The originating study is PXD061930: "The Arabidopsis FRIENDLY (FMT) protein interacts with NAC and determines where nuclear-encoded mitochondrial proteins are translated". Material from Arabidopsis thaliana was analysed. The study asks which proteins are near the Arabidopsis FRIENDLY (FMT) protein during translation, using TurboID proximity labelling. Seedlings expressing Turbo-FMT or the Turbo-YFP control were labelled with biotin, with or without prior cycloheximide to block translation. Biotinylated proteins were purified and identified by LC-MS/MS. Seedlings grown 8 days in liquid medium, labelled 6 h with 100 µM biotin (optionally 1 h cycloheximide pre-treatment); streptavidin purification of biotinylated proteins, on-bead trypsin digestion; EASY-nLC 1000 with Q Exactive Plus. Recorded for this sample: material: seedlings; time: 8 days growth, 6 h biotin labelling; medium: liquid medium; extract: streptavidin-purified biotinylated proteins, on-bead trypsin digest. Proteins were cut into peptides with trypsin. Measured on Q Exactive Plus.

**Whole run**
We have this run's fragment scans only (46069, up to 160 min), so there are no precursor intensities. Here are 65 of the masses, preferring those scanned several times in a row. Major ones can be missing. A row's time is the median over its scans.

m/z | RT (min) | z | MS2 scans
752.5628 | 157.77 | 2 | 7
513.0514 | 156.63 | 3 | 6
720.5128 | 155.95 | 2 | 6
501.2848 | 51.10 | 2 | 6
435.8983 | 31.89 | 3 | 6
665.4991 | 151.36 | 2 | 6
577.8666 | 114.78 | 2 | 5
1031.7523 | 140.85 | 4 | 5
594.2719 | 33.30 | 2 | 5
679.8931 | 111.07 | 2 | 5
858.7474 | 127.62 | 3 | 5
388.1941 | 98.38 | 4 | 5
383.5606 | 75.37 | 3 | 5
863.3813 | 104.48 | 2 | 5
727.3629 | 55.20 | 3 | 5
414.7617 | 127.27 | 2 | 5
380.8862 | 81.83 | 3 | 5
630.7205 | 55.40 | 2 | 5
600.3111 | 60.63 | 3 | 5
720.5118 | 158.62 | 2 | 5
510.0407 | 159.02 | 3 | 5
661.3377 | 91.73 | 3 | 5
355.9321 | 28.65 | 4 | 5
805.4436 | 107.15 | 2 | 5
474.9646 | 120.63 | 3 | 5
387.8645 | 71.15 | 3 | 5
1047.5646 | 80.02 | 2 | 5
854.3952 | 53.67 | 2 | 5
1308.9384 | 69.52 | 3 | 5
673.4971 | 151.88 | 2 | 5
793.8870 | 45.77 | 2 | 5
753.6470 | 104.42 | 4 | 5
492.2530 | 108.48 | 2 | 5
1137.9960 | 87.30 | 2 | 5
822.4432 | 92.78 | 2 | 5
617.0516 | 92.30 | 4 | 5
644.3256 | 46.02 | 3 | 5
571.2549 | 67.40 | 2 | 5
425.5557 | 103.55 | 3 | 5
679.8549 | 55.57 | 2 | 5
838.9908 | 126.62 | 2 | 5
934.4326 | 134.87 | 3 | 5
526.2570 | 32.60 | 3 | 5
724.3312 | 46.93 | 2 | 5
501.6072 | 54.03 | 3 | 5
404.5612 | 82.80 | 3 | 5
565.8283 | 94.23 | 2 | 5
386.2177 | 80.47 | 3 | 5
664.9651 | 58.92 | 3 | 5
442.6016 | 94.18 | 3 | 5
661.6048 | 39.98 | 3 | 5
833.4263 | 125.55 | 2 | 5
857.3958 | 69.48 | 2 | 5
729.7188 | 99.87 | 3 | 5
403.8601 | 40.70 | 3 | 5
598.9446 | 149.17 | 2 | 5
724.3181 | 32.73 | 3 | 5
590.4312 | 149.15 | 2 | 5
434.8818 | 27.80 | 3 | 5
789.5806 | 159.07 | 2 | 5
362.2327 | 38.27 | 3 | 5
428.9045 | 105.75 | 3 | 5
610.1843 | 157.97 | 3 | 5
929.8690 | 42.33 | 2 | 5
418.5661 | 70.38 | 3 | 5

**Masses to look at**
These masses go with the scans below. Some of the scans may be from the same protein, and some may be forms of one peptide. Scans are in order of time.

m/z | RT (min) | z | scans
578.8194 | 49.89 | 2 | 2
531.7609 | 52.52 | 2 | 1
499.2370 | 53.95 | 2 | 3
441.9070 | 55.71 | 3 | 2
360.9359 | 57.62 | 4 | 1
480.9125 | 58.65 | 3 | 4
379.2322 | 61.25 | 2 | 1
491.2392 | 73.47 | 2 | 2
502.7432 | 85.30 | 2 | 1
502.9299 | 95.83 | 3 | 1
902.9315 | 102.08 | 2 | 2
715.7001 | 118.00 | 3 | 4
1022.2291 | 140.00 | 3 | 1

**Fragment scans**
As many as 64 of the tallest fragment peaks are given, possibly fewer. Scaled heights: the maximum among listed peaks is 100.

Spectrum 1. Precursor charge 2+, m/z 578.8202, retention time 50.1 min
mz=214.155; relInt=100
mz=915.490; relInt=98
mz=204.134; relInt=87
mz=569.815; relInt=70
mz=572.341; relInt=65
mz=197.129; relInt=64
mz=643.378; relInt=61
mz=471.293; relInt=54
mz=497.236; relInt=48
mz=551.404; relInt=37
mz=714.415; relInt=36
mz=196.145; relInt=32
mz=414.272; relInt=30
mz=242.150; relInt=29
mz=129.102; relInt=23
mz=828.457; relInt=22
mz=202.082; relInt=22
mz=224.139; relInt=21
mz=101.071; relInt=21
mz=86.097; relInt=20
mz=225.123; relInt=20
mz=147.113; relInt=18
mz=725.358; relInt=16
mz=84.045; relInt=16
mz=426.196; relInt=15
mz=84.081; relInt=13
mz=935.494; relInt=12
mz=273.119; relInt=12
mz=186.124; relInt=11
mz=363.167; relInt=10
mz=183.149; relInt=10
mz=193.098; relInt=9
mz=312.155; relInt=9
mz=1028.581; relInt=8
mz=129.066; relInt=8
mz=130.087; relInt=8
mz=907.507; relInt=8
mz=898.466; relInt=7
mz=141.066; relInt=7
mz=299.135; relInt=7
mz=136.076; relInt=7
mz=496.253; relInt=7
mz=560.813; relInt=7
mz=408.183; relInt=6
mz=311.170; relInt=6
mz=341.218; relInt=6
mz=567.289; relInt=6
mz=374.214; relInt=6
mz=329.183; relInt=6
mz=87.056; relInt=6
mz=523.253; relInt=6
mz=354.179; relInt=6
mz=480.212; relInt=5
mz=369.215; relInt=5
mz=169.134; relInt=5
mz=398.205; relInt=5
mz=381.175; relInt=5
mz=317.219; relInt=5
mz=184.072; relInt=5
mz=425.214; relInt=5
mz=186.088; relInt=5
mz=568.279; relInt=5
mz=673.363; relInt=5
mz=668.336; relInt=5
Match: QLSNAATGPIGK (almost certain)
Source protein: Enhancer of mRNA-decapping protein 4 (VCS, Q9LTT8)
Fragment ions:
ion	m/z
immonium Q-NH3	84.045
immonium K-NH3	84.081
immonium L/I	86.097
immonium N	87.056
a1	101.071
y1-H2O	129.102
y1-NH3	130.087
y1	147.113
int. SN-H2O	184.072
int. NA	186.088
y2-H2O	186.124
int. SN	202.082
y2	204.134
a2	214.155
b2-H2O	224.139
b2-NH3	225.123
b2	242.150
int. SNA	273.119
b3-H2O	311.170
b3-NH3	312.155
y3	317.219
b3	329.183
int. TGPI	369.215
y4	414.272
b4-H2O	425.214
b4-NH3	426.196
y5	471.293
b5-H2O	496.253
b5-NH3	497.236
b6-H2O	567.289
prec-H2O++	569.815
y6	572.341
y7	643.378
b7-H2O	668.336
y8	714.415
b8-H2O	725.358
y9	828.457
y10-NH3	898.466
y10	915.490
b10-H2O	935.494
y11	1028.581

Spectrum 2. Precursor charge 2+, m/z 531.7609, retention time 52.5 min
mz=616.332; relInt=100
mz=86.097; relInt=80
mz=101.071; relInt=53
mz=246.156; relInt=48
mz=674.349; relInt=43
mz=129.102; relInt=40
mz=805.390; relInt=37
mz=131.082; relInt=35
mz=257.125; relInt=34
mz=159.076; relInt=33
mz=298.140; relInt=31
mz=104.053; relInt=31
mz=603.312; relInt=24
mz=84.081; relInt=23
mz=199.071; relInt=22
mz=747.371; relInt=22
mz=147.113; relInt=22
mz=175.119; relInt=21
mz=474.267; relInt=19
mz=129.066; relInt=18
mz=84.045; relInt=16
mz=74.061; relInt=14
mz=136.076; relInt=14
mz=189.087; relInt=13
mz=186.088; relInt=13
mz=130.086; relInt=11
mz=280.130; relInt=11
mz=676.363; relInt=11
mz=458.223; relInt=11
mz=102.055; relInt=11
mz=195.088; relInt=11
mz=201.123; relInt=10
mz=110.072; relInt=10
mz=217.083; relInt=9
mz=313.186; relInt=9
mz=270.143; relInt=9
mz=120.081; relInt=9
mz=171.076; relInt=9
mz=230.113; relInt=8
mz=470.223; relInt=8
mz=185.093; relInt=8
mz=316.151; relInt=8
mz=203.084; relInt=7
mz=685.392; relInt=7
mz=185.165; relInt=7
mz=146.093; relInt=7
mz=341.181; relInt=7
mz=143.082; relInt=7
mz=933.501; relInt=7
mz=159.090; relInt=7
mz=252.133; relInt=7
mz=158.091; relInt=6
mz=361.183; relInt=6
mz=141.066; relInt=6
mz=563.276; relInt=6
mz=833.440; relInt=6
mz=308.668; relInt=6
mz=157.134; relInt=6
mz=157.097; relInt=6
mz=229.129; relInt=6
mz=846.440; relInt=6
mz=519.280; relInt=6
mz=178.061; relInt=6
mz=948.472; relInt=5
Match: ESVMPSGVEK (almost certain)
Source protein: GBF-interacting protein 1 N-terminal domain-containing protein (Q9LVK1)
Fragment ions:
ion	m/z
immonium E-H2O	84.045
immonium K-NH3	84.081
a1	102.055
immonium M	104.053
y1-H2O	129.102
y1-NH3	130.086
y1	147.113
a2	189.087
b2-H2O	199.071
b2	217.083
b3-H2O	298.140
y6++	308.668
b3	316.151
int. PSGV	341.181
int. PSGVE	470.223
y5	519.280
y6	616.332
y7	747.371
y8	846.440
Likely interfering peptide: AGQMAELDAR, charge 2, m/z 531.26; its peaks: b2 129.066, y1 175.119, y2 246.156, b3 257.125, y3 361.183, y4 474.267, y5 603.312, y6 674.349, y7 805.390

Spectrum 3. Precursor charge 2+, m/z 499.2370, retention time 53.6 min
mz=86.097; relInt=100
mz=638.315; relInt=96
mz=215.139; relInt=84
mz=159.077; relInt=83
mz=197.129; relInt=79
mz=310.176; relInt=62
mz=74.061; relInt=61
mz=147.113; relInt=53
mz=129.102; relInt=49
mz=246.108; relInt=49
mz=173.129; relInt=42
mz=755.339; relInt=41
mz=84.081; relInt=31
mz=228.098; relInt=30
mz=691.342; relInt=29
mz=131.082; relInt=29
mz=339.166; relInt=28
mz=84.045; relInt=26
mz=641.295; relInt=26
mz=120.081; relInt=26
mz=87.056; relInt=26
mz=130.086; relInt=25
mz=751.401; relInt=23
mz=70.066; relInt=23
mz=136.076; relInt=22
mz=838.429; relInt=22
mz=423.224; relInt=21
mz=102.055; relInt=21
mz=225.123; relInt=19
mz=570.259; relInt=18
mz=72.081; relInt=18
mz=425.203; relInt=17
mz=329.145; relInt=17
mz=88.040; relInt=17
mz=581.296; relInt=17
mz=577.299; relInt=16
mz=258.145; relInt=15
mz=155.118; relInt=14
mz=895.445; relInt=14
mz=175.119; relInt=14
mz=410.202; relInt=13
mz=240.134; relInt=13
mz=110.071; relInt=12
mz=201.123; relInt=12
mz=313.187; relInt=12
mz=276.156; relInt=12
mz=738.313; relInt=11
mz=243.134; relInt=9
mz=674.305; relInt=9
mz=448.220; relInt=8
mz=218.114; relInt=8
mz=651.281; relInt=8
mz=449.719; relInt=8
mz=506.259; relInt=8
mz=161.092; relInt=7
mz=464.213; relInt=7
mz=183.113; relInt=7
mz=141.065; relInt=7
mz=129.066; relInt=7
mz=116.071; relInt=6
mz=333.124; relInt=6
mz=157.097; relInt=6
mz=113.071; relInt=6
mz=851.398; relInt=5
Match: ELNAM(ox)FEK (almost certain)
Source protein: Enhancer of mRNA-decapping protein 4 (VCS, Q9LTT8) (or a close relative)
Fragment ions:
ion	m/z
immonium E-H2O	84.045
immonium K-NH3	84.081
immonium L/I	86.097
immonium N	87.056
a1	102.055
immonium F	120.081
y1-H2O	129.102
y1-NH3	130.086
y1	147.113
a2	215.139
b2-H2O	225.123
b2	243.134
y2-H2O	258.145
y2	276.156
int. NAM(ox)	333.124
b3-H2O	339.166
b4-H2O	410.202
y3	423.224
y4-CH4SO	506.259
y4	570.259
y5-CH4SO	577.299
y5	641.295
y6-CH4SO	691.342
y6-NH3	738.313
y6	755.339
y7-NH3	851.398
Likely interfering peptide: TGSLGGVDYK, charge 2, m/z 498.75; its peaks: b2 159.077, b3 246.108, y2 310.176, y3 425.203, y5 581.296, y6 638.315, y7 751.401, y8 838.429

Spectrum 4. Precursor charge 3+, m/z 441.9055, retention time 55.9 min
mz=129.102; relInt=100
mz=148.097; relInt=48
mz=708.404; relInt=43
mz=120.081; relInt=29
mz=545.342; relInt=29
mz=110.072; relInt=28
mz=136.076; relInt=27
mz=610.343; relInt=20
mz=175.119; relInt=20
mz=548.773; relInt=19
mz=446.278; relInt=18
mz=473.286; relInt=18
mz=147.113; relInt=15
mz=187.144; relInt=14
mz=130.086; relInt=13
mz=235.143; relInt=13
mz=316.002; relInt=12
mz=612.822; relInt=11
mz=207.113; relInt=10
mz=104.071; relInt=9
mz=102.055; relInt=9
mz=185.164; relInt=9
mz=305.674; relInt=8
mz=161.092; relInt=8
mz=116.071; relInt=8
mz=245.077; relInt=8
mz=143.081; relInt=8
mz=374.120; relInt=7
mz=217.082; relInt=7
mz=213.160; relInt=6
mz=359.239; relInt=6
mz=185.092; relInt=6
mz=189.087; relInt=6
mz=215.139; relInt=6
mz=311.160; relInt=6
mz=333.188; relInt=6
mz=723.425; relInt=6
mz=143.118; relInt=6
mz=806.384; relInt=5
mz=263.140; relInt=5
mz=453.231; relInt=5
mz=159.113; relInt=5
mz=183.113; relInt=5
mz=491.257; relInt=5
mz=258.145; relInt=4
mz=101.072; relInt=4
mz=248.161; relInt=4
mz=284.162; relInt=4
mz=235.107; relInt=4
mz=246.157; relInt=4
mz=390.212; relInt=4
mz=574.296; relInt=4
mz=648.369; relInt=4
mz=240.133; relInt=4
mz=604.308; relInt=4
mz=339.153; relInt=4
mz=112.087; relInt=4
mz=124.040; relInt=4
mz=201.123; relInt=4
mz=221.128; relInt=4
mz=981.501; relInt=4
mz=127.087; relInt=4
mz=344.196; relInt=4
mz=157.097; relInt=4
Match: VKDEELHNLAR (almost certain)
Source protein: Uncharacterized protein At2g30880 (At2g30880, O80853)
Fragment ions:
ion	m/z
immonium E	102.055
immonium H	110.072
immonium R-NH3	112.087
y1	175.119
y2	246.157
y5++	305.674
y3	359.239
int. DEE	374.120
y4	473.286
y8++	491.257
y9++	548.773
y10-NH3++	604.308
y5	610.343
y10++	612.822
y6	723.425
y8	981.501

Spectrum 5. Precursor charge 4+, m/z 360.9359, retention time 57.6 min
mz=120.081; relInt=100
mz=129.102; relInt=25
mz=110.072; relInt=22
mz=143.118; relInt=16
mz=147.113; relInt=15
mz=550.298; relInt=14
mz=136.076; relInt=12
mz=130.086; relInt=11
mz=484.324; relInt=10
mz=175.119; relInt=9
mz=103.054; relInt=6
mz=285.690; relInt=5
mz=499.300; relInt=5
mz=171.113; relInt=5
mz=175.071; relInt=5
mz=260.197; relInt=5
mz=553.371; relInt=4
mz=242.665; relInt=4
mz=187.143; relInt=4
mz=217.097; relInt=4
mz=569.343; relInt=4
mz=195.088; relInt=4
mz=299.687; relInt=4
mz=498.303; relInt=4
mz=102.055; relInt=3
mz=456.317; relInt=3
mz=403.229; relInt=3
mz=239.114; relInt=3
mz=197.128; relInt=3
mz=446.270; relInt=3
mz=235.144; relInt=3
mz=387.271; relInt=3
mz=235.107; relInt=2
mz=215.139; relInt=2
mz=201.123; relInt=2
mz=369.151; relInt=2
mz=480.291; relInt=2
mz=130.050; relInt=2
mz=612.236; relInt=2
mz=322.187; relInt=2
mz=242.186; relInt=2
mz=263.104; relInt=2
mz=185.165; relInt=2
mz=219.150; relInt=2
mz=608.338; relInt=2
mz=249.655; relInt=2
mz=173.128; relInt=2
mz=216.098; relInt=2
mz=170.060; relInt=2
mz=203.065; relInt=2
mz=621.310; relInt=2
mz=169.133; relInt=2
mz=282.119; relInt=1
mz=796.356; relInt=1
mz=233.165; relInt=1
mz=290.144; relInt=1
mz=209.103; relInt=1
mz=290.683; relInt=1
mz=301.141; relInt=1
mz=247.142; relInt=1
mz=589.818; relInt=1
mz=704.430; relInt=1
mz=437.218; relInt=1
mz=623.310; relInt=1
Match: FDSGHSQLAHTLK (highly likely)
Source protein: Enhancer of mRNA-decapping protein 4 (VCS, Q9LTT8)
Fragment ions:
ion	m/z
immonium H	110.072
immonium F	120.081
y1-H2O	129.102
y1-NH3	130.086
y1	147.113
int. DS-CO	175.071
int. TL-CO	187.143
int. GH	195.088
int. TL-H2O	197.128
int. DS	203.065
int. AH	209.103
int. TL	215.139
int. SQ	216.098
a2	235.107
int. HT	239.114
y2-H2O	242.186
y4++	249.655
y2	260.197
b2	263.104
int. SGH	282.119
int. LAH	322.187
int. SGHS	369.151
y4-H2O	480.291
y4	498.303
y5	569.343
y11++	589.818

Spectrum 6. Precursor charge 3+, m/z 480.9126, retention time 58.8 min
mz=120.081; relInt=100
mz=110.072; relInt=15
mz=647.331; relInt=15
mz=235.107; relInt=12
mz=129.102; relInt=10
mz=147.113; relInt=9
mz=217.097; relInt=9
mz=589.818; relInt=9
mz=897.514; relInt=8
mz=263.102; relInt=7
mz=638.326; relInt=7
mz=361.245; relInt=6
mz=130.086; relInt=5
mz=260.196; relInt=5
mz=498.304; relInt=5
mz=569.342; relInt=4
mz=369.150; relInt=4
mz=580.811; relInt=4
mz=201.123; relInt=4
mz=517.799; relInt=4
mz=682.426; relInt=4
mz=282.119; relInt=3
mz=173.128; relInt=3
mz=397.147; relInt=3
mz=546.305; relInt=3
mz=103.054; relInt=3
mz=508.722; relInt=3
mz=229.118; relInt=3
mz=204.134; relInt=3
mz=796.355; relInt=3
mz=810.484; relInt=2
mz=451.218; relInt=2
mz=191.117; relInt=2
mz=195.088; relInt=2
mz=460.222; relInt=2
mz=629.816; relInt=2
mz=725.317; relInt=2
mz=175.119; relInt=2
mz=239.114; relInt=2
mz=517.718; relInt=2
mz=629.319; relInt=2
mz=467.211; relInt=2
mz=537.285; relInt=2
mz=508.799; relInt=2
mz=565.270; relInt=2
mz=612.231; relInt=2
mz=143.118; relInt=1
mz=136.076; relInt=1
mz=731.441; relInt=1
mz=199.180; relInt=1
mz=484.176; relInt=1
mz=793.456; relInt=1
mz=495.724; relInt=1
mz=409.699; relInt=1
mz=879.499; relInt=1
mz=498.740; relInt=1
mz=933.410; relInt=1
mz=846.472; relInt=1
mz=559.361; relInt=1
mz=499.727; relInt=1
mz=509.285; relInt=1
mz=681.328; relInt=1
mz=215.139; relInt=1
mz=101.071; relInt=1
The same neutral mass as scan 5, at another charge. Recurring here: that scan's b2, y1, y2, y4, y5 and y11++.
Match: FDSGHSQLAHTLK (almost certain)
Source protein: Enhancer of mRNA-decapping protein 4 (VCS, Q9LTT8)
Fragment ions:
ion	m/z
immonium Q	101.071
immonium H	110.072
immonium F	120.081
y1-H2O	129.102
y1-NH3	130.086
y1	147.113
int. GH	195.088
int. TL	215.139
a2	235.107
int. HT	239.114
y2	260.196
b2	263.102
int. SGH	282.119
y3	361.245
int. SGHS	369.150
int. DSGH	397.147
y4	498.304
y10++	546.305
y5	569.342
y11-H2O++	580.811
y11++	589.818
y12-H2O++	638.326
y12++	647.331
y6	682.426
y7-NH3	793.456
y7	810.484
y8-H2O	879.499
y8	897.514

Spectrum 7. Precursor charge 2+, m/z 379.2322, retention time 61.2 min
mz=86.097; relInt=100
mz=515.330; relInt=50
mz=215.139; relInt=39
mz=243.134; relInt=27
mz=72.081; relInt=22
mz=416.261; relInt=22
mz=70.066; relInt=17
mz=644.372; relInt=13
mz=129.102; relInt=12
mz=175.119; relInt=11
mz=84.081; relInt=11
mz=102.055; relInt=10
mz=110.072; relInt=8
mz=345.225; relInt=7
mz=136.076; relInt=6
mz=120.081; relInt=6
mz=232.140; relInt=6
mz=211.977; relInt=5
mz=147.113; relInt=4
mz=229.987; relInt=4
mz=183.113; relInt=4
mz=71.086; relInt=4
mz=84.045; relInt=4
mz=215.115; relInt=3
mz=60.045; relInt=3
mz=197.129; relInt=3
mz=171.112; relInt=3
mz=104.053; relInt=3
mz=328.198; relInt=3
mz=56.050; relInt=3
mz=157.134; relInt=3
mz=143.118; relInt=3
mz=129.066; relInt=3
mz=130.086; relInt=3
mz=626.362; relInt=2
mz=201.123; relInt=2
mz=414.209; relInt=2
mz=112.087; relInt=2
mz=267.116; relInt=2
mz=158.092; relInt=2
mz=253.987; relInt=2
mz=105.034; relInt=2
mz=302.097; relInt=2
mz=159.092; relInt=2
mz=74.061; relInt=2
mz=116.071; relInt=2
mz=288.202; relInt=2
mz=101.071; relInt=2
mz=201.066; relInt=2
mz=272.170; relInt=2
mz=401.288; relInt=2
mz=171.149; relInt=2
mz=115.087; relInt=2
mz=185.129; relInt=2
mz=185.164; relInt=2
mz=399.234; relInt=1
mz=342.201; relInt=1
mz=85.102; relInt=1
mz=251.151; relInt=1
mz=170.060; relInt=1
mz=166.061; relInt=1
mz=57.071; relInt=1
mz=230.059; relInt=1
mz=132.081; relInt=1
Match: LEVALGR (almost certain)
Source protein: Enhancer of mRNA-decapping protein 4 (VCS, Q9LTT8) (or a close relative)
Fragment ions:
ion	m/z
immonium V	72.081
immonium E-H2O	84.045
immonium L/I	86.097
immonium E	102.055
immonium R-NH3	112.087
int. VA-CO	143.118
int. AL-CO	157.134
y1-NH3	158.092
int. VA	171.112
y1	175.119
int. AL	185.129
y2-NH3	215.115
a2	215.139
y2	232.140
b2	243.134
y3-NH3	328.198
b3	342.201
y3	345.225
y4-NH3	399.234
y4	416.261
y5	515.330
y6-H2O	626.362
y6	644.372

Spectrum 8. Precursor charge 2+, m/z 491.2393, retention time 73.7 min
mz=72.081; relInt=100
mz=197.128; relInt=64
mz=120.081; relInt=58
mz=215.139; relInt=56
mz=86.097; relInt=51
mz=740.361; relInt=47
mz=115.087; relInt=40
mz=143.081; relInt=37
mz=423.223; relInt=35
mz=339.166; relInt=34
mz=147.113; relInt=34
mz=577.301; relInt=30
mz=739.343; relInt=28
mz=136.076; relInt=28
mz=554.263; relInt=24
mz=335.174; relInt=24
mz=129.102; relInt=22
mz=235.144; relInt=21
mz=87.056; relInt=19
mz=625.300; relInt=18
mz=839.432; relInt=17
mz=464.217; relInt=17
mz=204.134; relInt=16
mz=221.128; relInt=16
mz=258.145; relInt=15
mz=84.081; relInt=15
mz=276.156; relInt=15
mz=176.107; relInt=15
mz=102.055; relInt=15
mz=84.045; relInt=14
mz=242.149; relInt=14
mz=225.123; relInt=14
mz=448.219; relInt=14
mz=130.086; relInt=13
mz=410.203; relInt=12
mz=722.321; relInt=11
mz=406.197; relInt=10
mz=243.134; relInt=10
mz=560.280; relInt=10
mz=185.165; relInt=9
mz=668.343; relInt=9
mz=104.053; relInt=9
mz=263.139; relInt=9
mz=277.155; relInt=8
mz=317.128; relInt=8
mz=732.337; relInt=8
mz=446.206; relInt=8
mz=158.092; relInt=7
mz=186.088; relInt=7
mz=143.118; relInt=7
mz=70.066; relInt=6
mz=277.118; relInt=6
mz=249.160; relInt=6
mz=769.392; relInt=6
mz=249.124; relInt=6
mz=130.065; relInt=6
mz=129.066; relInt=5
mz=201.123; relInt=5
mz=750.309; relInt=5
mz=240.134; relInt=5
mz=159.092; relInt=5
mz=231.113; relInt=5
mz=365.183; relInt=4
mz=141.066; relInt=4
Against scan 3, the neutral mass is about 16.00 Da lighter. The peaks in common include that scan's b2, y1, y2 and y3. Shifted by that mass: that scan's y4 to 554.263, y5 to 625.300, y6 to 739.343.
Match: ELNAMFEK (almost certain)
Source protein: Enhancer of mRNA-decapping protein 4 (VCS, Q9LTT8) (or a close relative)
Fragment ions:
ion	m/z
immonium E-H2O	84.045
immonium K-NH3	84.081
immonium L/I	86.097
immonium N	87.056
a1	102.055
immonium M	104.053
immonium F	120.081
y1-H2O	129.102
y1-NH3	130.086
y1	147.113
a2	215.139
b2-H2O	225.123
b2	243.134
y2-H2O	258.145
y2	276.156
int. NAM	317.128
b3-H2O	339.166
y3-NH3	406.197
b4-H2O	410.203
y3	423.223
y4	554.263
y5	625.300
y6-NH3	722.321
y6	739.343
Likely interfering peptide: AAVYLEMGK, charge 2, m/z 491.26; its peaks: b2 143.081, y2 204.134, b3 242.149, y3 335.174, y4 464.217, y5 577.301, y6 740.361, y7 839.432

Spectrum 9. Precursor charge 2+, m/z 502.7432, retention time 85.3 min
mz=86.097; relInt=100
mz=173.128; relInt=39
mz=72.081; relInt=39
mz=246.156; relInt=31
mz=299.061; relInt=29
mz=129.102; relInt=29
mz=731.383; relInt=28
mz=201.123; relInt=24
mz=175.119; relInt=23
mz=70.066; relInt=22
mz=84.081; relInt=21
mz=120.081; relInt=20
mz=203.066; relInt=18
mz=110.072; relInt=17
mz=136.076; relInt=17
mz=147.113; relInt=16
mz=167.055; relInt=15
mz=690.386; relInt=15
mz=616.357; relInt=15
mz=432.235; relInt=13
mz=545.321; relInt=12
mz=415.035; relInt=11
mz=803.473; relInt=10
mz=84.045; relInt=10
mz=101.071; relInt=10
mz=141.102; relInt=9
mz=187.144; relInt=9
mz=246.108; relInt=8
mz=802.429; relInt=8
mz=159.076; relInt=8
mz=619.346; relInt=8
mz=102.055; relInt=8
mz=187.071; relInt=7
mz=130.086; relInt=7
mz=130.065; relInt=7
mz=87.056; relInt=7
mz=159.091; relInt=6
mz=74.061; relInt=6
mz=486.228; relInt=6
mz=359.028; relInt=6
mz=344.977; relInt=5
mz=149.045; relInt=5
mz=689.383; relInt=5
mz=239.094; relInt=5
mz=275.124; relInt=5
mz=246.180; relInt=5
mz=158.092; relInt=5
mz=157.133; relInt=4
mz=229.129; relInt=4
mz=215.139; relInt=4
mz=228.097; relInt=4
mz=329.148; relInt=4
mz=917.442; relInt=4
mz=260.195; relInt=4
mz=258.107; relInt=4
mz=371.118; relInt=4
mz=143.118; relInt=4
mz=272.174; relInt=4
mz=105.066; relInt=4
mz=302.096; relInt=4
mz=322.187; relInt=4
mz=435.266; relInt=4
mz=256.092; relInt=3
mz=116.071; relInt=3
Match: SN(deam)ADALWAR (almost certain)
Source protein: Enhancer of mRNA-decapping protein 4 (VCS, Q9LTT8)
Fragment ions:
ion	m/z
immonium L/I	86.097
y1-NH3	158.092
immonium W	159.091
y1	175.119
b2	203.066
y2-NH3	229.129
a3	246.108
y2	246.156
b3-H2O	256.092
int. ADA	258.107
int. N(deam)AD	302.096
b4-H2O	371.118
y3	432.235
y4	545.321
y5	616.357
y6	731.383
y8	917.442

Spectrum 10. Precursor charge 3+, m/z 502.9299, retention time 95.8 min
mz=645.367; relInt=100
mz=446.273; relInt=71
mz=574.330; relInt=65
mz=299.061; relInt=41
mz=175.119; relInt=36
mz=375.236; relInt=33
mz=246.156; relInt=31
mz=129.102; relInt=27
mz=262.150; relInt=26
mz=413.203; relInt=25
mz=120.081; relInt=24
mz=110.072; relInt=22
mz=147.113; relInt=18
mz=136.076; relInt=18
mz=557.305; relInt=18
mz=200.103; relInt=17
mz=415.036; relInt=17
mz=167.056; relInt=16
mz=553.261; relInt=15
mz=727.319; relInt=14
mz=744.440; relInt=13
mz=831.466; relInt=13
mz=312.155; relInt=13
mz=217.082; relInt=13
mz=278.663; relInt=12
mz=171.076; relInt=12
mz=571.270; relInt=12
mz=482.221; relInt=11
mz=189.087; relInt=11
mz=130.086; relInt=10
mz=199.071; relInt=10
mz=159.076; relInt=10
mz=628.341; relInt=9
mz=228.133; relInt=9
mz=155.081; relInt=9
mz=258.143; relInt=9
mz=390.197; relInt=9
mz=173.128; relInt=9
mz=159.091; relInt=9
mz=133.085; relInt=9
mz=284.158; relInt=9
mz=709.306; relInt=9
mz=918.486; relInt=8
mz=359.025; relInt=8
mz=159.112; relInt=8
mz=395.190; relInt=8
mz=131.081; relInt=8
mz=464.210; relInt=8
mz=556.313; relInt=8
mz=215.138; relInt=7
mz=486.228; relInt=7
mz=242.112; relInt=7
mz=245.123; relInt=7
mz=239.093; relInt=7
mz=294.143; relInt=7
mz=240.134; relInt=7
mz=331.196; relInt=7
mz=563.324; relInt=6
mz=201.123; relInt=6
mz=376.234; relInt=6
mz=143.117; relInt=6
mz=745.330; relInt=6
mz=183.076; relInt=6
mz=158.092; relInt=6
Match: ESITSASSVAQALSR (almost certain)
Source protein: Enhancer of mRNA-decapping protein 4 (VCS, Q9LTT8)
Fragment ions:
ion	m/z
int. SA-CO	131.081
y1-NH3	158.092
int. SA	159.076
int. SI-CO	173.128
y1	175.119
a2	189.087
b2-H2O	199.071
int. AQ	200.103
int. SI	201.123
int. IT	215.138
b2	217.082
int. SVA-H2O	240.134
y2-NH3	245.123
int. SVA	258.143
y2	262.150
y5-H2O++	278.663
b3-H2O	312.155
y3	375.236
b4-H2O	413.203
y4	446.273
y5-H2O	556.313
y5-NH3	557.305
b6-H2O	571.270
y5	574.330
y6-NH3	628.341
y6	645.367
y7	744.440
b8-H2O	745.330
y8	831.466

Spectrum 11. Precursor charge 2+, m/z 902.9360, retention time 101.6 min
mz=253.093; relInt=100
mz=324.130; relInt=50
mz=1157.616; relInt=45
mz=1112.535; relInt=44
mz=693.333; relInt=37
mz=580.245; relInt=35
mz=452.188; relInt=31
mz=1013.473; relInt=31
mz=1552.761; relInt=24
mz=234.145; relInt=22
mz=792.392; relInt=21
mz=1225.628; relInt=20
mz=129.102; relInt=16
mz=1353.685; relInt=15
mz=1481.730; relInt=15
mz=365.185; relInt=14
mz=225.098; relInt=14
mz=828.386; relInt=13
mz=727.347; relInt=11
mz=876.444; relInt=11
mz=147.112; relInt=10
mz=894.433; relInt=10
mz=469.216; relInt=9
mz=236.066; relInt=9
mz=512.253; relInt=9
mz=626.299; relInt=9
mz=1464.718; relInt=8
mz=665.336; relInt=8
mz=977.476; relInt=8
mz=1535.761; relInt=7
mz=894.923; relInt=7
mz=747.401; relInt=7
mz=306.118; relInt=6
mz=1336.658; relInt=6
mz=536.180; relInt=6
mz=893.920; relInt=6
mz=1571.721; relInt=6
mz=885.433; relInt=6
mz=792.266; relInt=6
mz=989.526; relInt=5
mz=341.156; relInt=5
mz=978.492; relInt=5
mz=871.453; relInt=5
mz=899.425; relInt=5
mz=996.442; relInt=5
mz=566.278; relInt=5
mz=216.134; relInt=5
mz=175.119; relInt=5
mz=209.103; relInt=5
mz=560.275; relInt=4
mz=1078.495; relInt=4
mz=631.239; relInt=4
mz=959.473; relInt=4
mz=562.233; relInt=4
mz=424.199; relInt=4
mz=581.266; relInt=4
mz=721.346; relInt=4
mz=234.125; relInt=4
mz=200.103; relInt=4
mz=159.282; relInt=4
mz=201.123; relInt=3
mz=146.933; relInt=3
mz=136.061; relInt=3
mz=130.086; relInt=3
Match: DHAQQIVNATTNFMSK (almost certain)
Source protein: Enhancer of mRNA-decapping protein 4 (VCS, Q9LTT8)
Fragment ions:
ion	m/z
y1-H2O	129.102
y1-NH3	130.086
y1	147.112
int. AQ	200.103
int. HA	209.103
y2-H2O	216.134
a2	225.098
y2	234.145
b2	253.093
b3-H2O	306.118
b3	324.130
y3	365.185
b4	452.188
y4	512.253
b5-H2O	562.233
b5	580.245
y5	626.299
a6	665.336
b6	693.333
y6	727.347
b7	792.392
y7	828.386
prec-H2O++	893.920
prec-NH3++	894.433
y8	899.425
b9-H2O	959.473
b9	977.476
y9-NH3	996.442
y9	1013.473
y10	1112.535
y11	1225.628
y12-NH3	1336.658
y12	1353.685
y13-NH3	1464.718
y13	1481.730
y14-NH3	1535.761
y14	1552.761
b14	1571.721

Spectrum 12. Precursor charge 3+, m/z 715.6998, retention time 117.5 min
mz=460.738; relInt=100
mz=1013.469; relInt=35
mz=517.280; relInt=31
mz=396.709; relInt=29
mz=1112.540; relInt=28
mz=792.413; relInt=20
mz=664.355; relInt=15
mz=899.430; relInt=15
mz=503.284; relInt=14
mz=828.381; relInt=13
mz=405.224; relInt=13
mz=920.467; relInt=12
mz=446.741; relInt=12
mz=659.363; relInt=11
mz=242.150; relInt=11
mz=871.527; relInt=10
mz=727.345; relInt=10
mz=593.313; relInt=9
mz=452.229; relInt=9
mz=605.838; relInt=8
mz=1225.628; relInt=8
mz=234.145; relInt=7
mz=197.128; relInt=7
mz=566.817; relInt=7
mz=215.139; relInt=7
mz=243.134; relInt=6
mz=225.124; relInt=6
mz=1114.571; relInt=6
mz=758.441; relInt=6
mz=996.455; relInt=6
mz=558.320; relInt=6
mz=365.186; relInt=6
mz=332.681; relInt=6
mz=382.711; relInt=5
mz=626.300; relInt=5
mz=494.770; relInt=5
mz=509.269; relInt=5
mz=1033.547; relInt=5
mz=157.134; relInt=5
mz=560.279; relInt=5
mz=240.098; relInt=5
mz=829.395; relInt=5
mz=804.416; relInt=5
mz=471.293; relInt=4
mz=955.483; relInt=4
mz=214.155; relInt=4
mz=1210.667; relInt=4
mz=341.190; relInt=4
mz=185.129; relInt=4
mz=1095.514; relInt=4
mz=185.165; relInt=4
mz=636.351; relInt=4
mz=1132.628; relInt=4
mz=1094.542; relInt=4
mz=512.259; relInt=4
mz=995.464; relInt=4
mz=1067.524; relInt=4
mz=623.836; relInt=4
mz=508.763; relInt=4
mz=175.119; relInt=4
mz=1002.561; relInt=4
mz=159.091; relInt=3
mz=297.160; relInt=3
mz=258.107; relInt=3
Relative to scan 11, the neutral mass is about 340.22 Da heavier. The peaks in common include that scan's y4, y5, y6, y7, y8, y9, y10 and y11. Shifted by that mass: that scan's b2 to 593.313 (b5 here), b3 to 664.355 (b6 here), b4 to 792.413 (b7 here), b5 to 920.467 (b8 here), b6 to 1033.547 (b9 here).
Match: ALRDHAQQIVNATTNFMSK (almost certain)
Source protein: Enhancer of mRNA-decapping protein 4 (VCS, Q9LTT8)
Fragment ions:
ion	m/z
a2	157.134
b2	185.129
int. QI-CO	214.155
y2	234.145
int. QI	242.150
b5++	297.160
b6++	332.681
y3	365.186
b7++	396.709
b8-NH3++	452.229
b8++	460.738
b9-NH3++	508.763
y4	512.259
b9++	517.280
b10++	566.817
b5	593.313
b11++	623.836
y5	626.300
b12++	659.363
b6	664.355
y6	727.345
b7	792.413
y7	828.381
y8	899.430
b8	920.467
y9-H2O	995.464
y9-NH3	996.455
y9	1013.469
b9	1033.547
y10-H2O	1094.542
y10-NH3	1095.514
y10	1112.540
b10	1132.628
y11	1225.628

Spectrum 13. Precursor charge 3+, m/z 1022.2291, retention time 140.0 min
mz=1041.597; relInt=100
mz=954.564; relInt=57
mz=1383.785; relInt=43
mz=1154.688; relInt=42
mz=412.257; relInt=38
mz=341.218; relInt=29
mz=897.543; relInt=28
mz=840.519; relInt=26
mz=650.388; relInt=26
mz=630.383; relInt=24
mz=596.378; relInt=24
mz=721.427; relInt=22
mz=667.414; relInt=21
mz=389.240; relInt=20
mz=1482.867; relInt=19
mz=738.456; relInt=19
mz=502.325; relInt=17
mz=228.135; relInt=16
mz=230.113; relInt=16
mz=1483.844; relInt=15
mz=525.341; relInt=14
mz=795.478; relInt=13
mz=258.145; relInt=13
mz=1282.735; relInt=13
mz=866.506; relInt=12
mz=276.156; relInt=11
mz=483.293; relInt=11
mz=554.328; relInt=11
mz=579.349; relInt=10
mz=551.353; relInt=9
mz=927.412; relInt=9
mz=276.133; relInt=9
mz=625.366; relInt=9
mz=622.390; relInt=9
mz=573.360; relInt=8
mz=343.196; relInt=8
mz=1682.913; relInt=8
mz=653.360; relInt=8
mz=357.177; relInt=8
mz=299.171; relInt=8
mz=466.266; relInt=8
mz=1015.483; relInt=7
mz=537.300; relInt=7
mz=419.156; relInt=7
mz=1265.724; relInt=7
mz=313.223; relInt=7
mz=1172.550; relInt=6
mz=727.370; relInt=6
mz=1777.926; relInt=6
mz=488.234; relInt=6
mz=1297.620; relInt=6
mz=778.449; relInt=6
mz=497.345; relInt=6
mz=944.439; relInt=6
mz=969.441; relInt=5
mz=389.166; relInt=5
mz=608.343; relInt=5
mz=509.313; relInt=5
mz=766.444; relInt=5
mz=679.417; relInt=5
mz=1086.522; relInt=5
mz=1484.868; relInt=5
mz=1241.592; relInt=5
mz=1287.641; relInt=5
Match: NLLALAAAGANSGGSNSLVTQLSGGPLGALLEK (almost certain)
Source protein: Enhancer of mRNA-decapping protein 4 (VCS, Q9LTT8)
Fragment ions:
ion	m/z
b2	228.135
int. TQ	230.113
y2-H2O	258.145
y2	276.156
a3	313.223
b3	341.218
int. TQL	343.196
y3	389.240
b4	412.257
a5	497.345
y4	502.325
b5	525.341
y5	573.360
b6-NH3	579.349
b6	596.378
y6	630.383
b7-NH3	650.388
b7	667.414
b8-NH3	721.427
b8	738.456
b9-NH3	778.449
b9	795.478
y8	840.519
b10	866.506
y9	897.543
y10	954.564
y11	1041.597
y12	1154.688
y13	1282.735
y14	1383.785
y15	1482.867

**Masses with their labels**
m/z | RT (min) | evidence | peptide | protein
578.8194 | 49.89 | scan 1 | QLSNAATGPIGK | VCS
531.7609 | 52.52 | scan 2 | ESVMPSGVEK | GBF-interacting protein 1 N-terminal domain-containing protein (Q9LVK1)
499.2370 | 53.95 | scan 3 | ELNAM(ox)FEK | VCS (or a close relative)
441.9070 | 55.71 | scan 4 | VKDEELHNLAR | Uncharacterized protein At2g30880 (O80853)
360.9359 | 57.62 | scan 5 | FDSGHSQLAHTLK | VCS
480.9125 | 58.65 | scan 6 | FDSGHSQLAHTLK | VCS
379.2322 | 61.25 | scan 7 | LEVALGR | VCS (or a close relative)
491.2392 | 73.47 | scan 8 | ELNAMFEK | VCS (or a close relative)
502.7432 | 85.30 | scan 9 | SN(deam)ADALWAR | VCS
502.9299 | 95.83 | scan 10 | ESITSASSVAQALSR | VCS
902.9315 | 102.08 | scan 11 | DHAQQIVNATTNFMSK | VCS
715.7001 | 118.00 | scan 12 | ALRDHAQQIVNATTNFMSK | VCS
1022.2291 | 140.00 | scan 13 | NLLALAAAGANSGGSNSLVTQLSGGPLGALLEK | VCS

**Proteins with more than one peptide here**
- Scans 1, 3, 5, 6, 7, 8, 9, 10, 11, 12 and 13: 9 peptides of Enhancer of mRNA-decapping protein 4 (VCS, Q9LTT8). These scans cover residues 942-953, 958-964, 972-980, 991-1017, 1136-1163 and 1171-1203 of its 1344 residues. 2 of the peptides could also come from a close relative.